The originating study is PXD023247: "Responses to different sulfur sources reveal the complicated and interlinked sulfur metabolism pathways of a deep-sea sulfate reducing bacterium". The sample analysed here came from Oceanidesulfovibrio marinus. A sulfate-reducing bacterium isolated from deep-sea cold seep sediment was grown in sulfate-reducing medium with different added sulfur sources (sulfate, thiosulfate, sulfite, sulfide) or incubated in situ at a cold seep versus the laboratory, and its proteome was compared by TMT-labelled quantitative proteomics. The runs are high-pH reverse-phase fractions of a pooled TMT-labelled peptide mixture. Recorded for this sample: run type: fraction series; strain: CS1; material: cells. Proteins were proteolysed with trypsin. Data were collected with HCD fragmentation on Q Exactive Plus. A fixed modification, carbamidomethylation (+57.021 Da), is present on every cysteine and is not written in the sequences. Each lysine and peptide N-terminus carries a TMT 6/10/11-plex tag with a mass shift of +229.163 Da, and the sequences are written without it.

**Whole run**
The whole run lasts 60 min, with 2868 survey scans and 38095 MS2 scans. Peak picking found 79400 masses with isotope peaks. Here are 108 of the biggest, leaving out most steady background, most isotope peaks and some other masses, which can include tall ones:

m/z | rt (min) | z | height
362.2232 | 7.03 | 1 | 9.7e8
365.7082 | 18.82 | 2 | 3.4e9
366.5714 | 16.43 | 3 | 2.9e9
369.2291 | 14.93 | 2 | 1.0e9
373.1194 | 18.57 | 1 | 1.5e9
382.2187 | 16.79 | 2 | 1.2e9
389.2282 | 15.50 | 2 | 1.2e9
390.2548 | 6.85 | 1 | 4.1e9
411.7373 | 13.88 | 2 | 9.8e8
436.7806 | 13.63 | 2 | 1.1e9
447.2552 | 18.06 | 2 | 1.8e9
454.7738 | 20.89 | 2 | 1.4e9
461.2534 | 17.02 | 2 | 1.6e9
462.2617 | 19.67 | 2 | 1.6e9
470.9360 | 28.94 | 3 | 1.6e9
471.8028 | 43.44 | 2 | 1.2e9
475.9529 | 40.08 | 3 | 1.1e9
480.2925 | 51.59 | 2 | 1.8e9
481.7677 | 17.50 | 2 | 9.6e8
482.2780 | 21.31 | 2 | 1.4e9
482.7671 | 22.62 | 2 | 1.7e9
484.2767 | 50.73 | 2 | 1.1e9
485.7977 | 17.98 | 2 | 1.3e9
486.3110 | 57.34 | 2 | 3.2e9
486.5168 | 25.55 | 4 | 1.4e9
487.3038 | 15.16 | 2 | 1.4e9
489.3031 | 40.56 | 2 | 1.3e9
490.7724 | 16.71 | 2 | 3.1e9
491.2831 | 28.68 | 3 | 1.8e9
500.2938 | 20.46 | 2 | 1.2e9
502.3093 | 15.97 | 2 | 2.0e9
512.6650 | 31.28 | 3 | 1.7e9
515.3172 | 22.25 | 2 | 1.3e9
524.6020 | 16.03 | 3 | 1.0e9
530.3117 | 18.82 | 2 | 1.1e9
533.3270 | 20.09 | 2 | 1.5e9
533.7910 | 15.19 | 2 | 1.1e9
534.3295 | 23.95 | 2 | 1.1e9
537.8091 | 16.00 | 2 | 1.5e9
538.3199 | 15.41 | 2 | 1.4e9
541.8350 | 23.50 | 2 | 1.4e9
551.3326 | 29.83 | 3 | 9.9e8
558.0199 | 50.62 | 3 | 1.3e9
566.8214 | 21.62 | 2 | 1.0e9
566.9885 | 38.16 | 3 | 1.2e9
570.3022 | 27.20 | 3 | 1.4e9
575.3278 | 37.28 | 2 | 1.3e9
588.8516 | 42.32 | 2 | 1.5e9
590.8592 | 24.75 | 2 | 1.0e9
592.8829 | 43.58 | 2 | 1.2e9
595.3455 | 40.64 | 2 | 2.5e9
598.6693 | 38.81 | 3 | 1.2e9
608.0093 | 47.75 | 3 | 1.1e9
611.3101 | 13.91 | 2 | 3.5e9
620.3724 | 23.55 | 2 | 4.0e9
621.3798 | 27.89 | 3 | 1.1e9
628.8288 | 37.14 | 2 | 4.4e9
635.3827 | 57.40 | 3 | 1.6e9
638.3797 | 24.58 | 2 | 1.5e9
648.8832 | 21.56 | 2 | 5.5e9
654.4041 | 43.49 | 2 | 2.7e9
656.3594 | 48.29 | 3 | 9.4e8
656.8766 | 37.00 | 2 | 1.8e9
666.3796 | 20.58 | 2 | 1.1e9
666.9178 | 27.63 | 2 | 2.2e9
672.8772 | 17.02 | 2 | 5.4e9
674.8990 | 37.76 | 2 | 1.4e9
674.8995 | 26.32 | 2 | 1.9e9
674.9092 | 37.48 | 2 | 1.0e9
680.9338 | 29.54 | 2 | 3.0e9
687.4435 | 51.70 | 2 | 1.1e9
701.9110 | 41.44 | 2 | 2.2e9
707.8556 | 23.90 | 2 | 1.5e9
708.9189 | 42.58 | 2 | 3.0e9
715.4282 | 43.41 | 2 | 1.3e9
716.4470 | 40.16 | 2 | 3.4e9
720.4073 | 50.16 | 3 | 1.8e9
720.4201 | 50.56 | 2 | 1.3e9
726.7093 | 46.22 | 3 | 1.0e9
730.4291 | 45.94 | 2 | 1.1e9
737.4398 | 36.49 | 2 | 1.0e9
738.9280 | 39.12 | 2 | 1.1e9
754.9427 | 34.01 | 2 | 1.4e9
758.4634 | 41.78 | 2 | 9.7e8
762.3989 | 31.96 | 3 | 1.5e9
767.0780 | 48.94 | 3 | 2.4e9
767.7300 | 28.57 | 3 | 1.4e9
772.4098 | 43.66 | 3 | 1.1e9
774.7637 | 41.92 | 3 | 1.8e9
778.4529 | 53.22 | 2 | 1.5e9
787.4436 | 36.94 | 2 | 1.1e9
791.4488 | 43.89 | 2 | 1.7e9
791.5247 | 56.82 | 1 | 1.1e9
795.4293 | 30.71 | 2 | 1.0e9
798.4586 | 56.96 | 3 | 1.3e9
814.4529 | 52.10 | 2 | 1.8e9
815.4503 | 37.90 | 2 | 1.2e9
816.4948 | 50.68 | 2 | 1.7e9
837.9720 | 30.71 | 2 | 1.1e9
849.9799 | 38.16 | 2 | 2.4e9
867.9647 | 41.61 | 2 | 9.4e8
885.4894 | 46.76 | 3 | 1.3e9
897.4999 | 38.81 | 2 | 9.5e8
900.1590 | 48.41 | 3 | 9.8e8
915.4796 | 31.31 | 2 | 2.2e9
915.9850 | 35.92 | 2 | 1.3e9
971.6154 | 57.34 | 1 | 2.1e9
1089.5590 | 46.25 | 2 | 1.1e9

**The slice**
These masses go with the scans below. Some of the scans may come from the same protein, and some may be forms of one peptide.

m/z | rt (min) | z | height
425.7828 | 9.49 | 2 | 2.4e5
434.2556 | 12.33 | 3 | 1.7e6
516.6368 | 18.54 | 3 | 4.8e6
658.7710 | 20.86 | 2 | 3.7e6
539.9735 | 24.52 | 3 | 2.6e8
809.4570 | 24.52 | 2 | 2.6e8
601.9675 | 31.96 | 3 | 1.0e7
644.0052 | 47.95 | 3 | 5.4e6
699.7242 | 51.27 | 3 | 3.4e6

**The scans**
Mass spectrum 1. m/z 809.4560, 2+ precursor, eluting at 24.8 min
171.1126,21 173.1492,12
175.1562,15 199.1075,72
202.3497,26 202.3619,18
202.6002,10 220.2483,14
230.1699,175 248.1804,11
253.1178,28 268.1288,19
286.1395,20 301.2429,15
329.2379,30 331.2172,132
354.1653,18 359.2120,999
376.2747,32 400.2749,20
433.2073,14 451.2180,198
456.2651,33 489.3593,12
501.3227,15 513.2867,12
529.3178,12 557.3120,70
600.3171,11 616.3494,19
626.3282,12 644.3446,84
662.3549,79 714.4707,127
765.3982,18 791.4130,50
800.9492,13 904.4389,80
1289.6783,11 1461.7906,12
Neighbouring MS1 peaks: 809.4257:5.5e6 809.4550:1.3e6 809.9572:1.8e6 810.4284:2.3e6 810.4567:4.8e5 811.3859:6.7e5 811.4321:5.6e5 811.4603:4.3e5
Explained peaks: 376.2747 is y1 +K, 489.3593 is y2 +L, 714.4707 is y4 +PQ, 1289.6783 is y9, 329.2379 is b1 +V, 400.2749 is b2 +A, 501.3227 is b3 +T, 904.4389 is b6 +CQD, 301.2429 is a1, 230.1699 is whole tag
First choice: VATCQDPQLK
Certainty: 90%

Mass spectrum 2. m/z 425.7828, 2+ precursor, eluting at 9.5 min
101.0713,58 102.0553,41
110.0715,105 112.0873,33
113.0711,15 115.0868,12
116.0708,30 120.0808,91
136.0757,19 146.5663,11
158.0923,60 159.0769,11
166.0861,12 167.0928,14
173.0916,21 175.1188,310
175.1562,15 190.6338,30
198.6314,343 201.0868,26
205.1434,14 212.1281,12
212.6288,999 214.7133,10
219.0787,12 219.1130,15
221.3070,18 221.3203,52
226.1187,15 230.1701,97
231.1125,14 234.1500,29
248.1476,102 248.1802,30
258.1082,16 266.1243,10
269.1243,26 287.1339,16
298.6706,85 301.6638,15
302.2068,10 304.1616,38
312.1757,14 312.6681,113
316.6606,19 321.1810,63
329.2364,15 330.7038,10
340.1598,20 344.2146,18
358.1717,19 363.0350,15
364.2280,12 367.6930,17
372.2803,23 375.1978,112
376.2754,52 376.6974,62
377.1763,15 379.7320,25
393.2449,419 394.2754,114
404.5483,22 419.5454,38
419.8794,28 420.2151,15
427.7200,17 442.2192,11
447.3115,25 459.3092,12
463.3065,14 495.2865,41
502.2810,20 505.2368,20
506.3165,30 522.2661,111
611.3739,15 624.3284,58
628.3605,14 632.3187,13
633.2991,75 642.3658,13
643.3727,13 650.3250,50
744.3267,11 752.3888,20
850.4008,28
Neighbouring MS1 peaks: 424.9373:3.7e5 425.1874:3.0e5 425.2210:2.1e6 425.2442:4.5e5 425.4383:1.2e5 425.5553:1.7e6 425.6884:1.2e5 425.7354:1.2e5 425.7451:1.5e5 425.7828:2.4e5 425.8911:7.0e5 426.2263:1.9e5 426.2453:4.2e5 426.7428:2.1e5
Explained peaks: none
First choice: no reliable match

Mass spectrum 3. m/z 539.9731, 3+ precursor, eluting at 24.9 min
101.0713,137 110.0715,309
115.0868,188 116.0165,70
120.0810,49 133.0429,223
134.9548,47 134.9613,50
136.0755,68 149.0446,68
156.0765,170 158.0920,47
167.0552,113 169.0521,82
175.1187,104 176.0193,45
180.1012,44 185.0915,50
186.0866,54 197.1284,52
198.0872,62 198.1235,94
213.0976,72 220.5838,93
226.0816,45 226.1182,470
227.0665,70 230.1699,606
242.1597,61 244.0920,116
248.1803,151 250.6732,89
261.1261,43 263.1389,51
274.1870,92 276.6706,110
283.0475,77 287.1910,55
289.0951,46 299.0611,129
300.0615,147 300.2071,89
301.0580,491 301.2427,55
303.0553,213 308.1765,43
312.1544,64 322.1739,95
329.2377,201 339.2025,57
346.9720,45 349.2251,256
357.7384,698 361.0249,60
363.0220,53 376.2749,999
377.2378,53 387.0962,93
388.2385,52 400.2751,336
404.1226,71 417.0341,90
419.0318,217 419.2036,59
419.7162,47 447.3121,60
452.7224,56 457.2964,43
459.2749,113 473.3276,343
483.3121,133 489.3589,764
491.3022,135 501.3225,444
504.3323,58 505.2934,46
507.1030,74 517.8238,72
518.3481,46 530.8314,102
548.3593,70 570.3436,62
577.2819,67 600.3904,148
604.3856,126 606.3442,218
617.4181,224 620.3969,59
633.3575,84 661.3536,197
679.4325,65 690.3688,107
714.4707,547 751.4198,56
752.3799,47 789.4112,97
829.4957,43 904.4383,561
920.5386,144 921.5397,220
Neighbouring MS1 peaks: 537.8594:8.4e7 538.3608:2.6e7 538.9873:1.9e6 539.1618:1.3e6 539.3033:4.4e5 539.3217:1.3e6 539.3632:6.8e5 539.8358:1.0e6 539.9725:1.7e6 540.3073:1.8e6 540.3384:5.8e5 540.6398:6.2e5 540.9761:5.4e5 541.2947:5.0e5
The same neutral mass as scan 1, at another charge and at about the same time. The peaks in common include that scan's b1, b2, b3, b6, y1, y2 and y4.
Explained peaks: 376.2749 is y1 +K, 489.3589 is y2 +L, 617.4181 is y3 +Q, 714.4707 is y4 +P, 357.7384 is y4(2+), 829.4957 is y5 +D, 329.2377 is b1 +V, 400.2751 is b2 +A, 501.3225 is b3 +T, 661.3536 is b4 +C, 789.4112 is b5 +Q, 904.4383 is b6 +D, 600.3904 is y3-NH3, 349.2251 is y4-NH3(2+), 483.3121 is b3-H2O, 301.2427 is a1, 473.3276 is a3, 633.3575 is a4, 198.1235 is internal PQ-CO, 226.1182 is internal PQ, 244.0920 is internal QD, 289.0951 is internal CQ, 339.2025 is internal PQL, 404.1226 is internal CQD, 101.0713 is Imm-Q, 133.0429 is Imm-C(cam), 230.1699 is whole tag
First choice: VATCQDPQLK
Certainty: 99%

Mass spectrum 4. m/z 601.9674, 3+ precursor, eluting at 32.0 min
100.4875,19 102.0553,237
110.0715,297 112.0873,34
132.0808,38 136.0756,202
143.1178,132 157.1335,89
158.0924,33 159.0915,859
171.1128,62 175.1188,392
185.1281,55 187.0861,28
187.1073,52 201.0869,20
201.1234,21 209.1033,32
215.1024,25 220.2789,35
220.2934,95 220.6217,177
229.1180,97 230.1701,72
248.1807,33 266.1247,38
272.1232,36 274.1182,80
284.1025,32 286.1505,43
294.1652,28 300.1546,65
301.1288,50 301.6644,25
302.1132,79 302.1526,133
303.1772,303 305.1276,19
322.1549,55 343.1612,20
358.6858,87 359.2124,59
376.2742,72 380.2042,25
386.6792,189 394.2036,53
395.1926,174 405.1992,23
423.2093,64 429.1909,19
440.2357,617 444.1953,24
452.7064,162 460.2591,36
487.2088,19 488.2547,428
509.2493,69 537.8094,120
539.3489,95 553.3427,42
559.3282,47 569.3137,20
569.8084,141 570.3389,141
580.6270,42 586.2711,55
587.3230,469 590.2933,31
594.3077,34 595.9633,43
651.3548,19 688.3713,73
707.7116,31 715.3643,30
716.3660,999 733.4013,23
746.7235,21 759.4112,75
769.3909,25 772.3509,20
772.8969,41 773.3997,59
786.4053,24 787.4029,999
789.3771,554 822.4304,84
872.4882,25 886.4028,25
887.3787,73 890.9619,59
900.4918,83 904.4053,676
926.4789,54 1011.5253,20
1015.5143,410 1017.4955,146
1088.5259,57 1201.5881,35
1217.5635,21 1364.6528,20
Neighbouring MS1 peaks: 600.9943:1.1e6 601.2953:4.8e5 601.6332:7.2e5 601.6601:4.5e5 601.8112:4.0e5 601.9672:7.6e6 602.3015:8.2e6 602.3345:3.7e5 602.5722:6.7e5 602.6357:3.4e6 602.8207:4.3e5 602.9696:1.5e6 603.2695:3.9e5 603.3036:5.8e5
Explained peaks: 175.1188 is y1 +R, 303.1772 is y2 +Q, 440.2357 is y3 +H, 220.6217 is y3(2+), 302.1526 is y4(2+) +Y, 789.3771 is y5 +W, 395.1926 is y5(2+), 904.4053 is y6 +D, 452.7064 is y6(2+), 1017.4955 is y7 +I, 509.2493 is y7(2+), 1088.5259 is y8 +A, 1217.5635 is y9 +E, 359.2124 is b1 +E, 488.2547 is b2 +E, 587.3230 is b3 +V, 716.3660 is b4 +E, 787.4029 is b5 +A, 900.4918 is b6 +I, 1015.5143 is b7 +D, 1201.5881 is b8 +W, 1364.6528 is b9 +Y, 158.0924 is y1-NH3, 286.1505 is y2-NH3, 423.2093 is y3-NH3, 586.2711 is y4-NH3, 772.3509 is y5-NH3, 386.6792 is y5-NH3(2+), 886.4028 is y6-H2O, 887.3787 is y6-NH3, 444.1953 is y6-NH3(2+), 569.3137 is b3-H2O, 769.3909 is b5-H2O, 460.2591 is a2, 559.3282 is a3, 688.3713 is a4, 759.4112 is a5, 872.4882 is a6, 595.9633 is precursor-H2O(3+), 157.1335 is internal AI-CO, 185.1281 is internal AI, 201.0869 is internal EA, 201.1234 is internal EV-CO, 229.1180 is internal EV, 266.1247 is internal HQ, 274.1182 is internal DW-CO, 300.1546 is internal VEA, 301.1288 is internal YH, 302.1132 is internal DW, 429.1909 is internal YHQ, 487.2088 is internal WYH, 102.0553 is Imm-E, 110.0715 is Imm-H, 112.0873 is Imm-R-NH3, 136.0756 is Imm-Y, 159.0915 is Imm-W, 230.1701 is whole tag
First choice: EEVEAIDWYHQR
Certainty: 99%

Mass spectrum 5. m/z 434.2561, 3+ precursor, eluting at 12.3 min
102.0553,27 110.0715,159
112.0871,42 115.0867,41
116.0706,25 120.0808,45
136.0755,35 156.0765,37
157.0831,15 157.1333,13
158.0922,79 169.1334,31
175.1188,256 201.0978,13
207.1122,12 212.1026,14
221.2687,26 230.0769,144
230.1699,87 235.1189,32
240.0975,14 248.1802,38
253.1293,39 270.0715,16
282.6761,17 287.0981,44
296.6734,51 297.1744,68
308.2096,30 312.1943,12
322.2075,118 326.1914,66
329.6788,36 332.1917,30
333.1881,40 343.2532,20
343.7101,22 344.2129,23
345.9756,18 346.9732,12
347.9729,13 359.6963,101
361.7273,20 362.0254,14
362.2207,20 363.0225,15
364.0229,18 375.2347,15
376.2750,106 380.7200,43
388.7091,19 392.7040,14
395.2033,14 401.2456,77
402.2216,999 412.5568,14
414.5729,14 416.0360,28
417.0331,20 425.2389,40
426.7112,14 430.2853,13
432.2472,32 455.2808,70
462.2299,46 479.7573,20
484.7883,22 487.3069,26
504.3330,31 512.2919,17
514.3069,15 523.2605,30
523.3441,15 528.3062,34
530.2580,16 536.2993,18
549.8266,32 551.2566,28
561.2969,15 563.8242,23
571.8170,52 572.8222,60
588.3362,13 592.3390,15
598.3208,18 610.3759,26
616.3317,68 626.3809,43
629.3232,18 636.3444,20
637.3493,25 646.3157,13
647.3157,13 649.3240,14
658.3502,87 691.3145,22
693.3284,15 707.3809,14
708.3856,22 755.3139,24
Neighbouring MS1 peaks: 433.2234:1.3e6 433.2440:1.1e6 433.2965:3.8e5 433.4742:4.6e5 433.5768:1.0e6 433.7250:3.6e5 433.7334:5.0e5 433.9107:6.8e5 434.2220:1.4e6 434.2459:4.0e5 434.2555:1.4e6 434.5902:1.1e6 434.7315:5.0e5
Explained peaks: 175.1188 is y1 +R, 333.1881 is y3 +SA, 462.2299 is y4 +E, 561.2969 is y5 +V, 658.3502 is y6 +P, 329.6788 is y6(2+), 479.7573 is y9(2+) +SGR, 343.2532 is b1 +L, 430.2853 is b2 +S, 487.3069 is b3 +G, 322.2075 is b4(2+) +R, 484.7883 is b7(2+) +PVE, 528.3062 is b8(2+) +S, 563.8242 is b9(2+) +A, 158.0922 is y1-NH3, 626.3809 is b4-NH3, 361.7273 is b5-H2O(2+), 362.2207 is b5-NH3(2+), 102.0553 is Imm-E, 112.0871 is Imm-R-NH3, 230.1699 is whole tag
First choice: LSGRPVESAR
Certainty: 99%

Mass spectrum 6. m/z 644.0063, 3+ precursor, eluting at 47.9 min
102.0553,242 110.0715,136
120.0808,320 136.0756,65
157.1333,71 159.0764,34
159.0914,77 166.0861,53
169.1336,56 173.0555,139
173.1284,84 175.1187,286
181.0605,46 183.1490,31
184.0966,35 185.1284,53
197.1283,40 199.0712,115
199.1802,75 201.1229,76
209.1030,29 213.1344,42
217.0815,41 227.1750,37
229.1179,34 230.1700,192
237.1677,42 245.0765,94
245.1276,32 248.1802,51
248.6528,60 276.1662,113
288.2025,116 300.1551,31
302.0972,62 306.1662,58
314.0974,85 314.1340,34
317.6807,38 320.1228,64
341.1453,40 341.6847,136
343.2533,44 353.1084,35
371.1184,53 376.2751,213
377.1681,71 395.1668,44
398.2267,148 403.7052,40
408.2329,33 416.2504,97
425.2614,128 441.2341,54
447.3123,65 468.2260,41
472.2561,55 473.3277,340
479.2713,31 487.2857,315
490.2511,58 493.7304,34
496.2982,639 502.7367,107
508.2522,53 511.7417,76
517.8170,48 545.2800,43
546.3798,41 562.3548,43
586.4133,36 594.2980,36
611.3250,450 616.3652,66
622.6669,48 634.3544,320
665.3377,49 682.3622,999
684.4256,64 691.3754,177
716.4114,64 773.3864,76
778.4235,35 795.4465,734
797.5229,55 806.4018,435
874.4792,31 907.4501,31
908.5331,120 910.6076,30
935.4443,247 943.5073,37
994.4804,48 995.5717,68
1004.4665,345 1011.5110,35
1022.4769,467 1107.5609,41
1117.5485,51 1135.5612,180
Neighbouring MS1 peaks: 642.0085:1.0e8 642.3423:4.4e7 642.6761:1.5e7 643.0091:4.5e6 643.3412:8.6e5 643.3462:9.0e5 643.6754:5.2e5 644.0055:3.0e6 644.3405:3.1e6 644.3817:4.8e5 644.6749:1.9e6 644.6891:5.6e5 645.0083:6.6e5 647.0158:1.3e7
Explained peaks: 175.1187 is y1 +R, 288.2025 is y2 +I, 425.2614 is y3 +H, 213.1344 is y3(2+), 496.2982 is y4 +A, 248.6528 is y4(2+), 611.3250 is y5 +D, 306.1662 is y5(2+), 682.3622 is y6 +A, 341.6847 is y6(2+), 795.4465 is y7 +L, 398.2267 is y7(2+), 908.5331 is y8 +L, 416.2504 is b1 +W, 487.2857 is b2 +A, 634.3544 is b3 +F, 691.3754 is b4 +G, 806.4018 is b5 +D, 935.4443 is b6 +E, 1022.4769 is b7 +S, 1135.5612 is b8 +L, 408.2329 is y3-NH3, 479.2713 is y4-NH3, 594.2980 is y5-NH3, 665.3377 is y6-NH3, 778.4235 is y7-NH3, 1004.4665 is b7-H2O, 1117.5485 is b8-H2O, 907.4501 is a6, 994.4804 is a7, 1107.5609 is a8, 157.1333 is internal LA-CO, 173.0555 is internal GD, 173.1284 is internal SL-CO, 185.1284 is internal LA, 199.0712 is internal ES-H2O, 199.1802 is internal LL-CO, 201.1229 is internal SL, 209.1030 is internal AH, 217.0815 is internal ES, 227.1750 is internal LL, 245.0765 is internal DE, 300.1551 is internal LAD, 302.0972 is internal GDE, 320.1228 is internal FGD, 395.1668 is internal ADAH, 102.0553 is Imm-E, 110.0715 is Imm-H, 120.0808 is Imm-F, 159.0914 is Imm-W, 230.1700 is whole tag
First choice: WAFGDESLLADAHIR
Certainty: 99%

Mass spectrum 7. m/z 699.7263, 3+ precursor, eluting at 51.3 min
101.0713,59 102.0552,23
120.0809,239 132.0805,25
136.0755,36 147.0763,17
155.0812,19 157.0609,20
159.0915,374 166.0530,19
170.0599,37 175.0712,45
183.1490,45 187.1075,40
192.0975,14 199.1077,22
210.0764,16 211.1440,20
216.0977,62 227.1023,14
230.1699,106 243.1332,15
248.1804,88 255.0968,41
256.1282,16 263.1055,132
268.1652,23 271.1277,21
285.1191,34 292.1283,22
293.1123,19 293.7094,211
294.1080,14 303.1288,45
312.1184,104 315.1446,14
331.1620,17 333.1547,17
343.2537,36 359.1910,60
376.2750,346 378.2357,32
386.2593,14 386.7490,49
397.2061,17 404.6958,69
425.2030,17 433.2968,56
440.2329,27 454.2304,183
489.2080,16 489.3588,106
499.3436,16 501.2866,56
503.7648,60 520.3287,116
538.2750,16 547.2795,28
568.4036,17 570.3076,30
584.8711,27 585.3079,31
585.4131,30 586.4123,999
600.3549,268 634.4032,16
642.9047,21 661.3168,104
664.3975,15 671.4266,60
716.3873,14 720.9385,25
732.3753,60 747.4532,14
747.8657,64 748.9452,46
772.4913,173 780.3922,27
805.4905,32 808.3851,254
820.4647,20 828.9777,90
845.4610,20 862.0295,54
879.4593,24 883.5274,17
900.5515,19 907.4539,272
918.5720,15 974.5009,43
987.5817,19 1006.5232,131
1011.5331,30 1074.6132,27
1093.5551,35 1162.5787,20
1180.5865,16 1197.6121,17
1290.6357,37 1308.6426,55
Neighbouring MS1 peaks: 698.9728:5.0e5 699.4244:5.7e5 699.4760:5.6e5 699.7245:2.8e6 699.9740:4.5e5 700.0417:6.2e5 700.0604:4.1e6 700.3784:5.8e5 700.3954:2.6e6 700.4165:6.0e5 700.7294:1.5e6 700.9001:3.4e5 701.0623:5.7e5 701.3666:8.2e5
Explained peaks: none
First choice: none found

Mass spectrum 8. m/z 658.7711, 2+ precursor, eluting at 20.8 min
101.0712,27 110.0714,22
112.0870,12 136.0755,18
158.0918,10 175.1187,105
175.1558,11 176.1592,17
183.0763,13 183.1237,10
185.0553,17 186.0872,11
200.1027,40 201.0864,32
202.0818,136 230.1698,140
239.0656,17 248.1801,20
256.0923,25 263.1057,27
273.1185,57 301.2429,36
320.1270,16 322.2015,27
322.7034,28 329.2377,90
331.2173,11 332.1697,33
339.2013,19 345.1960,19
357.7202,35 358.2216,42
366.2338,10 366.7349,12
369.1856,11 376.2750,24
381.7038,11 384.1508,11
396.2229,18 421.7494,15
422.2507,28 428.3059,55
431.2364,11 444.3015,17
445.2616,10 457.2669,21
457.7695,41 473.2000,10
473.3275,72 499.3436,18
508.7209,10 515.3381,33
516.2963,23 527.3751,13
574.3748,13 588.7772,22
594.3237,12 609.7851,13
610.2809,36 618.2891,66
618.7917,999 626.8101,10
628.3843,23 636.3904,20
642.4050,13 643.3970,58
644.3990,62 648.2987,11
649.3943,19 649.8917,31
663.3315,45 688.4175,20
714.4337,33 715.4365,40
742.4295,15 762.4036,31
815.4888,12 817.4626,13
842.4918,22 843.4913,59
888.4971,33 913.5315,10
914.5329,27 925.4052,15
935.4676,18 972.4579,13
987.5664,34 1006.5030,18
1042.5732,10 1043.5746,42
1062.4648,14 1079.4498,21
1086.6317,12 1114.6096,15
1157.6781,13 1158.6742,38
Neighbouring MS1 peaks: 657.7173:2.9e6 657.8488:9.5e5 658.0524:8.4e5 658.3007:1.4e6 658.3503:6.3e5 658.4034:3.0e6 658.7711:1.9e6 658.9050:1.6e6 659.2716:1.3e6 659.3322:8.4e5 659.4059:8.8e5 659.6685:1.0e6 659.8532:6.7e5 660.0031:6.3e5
Explained peaks: none
First choice: none found

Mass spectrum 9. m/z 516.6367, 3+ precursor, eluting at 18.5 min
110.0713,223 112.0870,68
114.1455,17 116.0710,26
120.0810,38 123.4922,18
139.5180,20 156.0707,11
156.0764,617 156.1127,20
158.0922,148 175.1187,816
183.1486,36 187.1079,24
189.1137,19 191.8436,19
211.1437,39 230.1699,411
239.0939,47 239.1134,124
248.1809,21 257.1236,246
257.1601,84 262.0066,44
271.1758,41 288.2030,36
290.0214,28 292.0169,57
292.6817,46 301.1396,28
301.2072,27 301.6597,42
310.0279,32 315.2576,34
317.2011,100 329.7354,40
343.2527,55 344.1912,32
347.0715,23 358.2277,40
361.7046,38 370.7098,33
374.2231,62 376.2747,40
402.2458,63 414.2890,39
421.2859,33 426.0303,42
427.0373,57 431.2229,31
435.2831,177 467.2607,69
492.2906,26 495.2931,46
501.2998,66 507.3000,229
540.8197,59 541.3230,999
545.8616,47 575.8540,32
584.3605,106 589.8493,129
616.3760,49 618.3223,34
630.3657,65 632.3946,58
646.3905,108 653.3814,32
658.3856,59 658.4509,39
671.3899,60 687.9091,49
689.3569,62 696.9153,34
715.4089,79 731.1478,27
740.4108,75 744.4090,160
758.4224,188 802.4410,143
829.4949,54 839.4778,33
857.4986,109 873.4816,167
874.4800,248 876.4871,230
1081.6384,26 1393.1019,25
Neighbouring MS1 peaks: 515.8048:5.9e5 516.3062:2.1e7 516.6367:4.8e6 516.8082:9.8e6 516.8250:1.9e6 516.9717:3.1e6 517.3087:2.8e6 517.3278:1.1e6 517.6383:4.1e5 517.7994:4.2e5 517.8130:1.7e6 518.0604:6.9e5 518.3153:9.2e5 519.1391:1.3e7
Explained peaks: 156.0764 is y1 +H, 257.1236 is y2 +T, 467.2607 is y4 +PI, 301.2072 is b1 +A, 329.7354 is b2(2+) +K, 435.2831 is b4(2+) +PN, 1081.6384 is b6 +PD, 541.3230 is b6(2+), 589.8493 is b7(2+) +P, 646.3905 is b8(2+) +I, 696.9153 is b9(2+) +T, 239.1134 is y2-H2O, 687.9091 is b9-H2O(2+), 110.0713 is Imm-H, 230.1699 is whole tag
First choice: AKPNPDPITH
Certainty: 99%

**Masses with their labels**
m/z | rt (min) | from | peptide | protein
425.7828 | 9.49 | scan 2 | not assigned | -
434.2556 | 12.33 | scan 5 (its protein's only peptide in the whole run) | LSGRPVESAR | DUF1848 domain-containing protein (A0ABX6NE67) (rests on one peptide)
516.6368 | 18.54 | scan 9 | AKPNPDPITH | phosphoglycolate phosphatase (A0A6P1ZIB3)
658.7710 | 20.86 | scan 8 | not assigned | -
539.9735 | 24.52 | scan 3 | VATCQDPQLK | Ferritin (A0A6P1ZJD0)
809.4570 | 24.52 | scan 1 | VATCQDPQLK | Ferritin (A0A6P1ZJD0)
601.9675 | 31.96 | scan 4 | EEVEAIDWYHQR | Ferritin (A0A6P1ZJD0)
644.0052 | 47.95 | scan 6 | WAFGDESLLADAHIR | phosphoglycolate phosphatase (A0A6P1ZIB3)
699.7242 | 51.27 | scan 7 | not assigned | -

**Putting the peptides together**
- Scans 1, 3 and 4: 2 peptides of Ferritin (DQK91_03035, A0A6P1ZJD0). These scans cover residues 27-48 of its 127 residues.
- Scans 6 and 9: 2 peptides of phosphoglycolate phosphatase (DQK91_12025, A0A6P1ZIB3). These scans cover residues 155-164 and 197-211 of its 233 residues.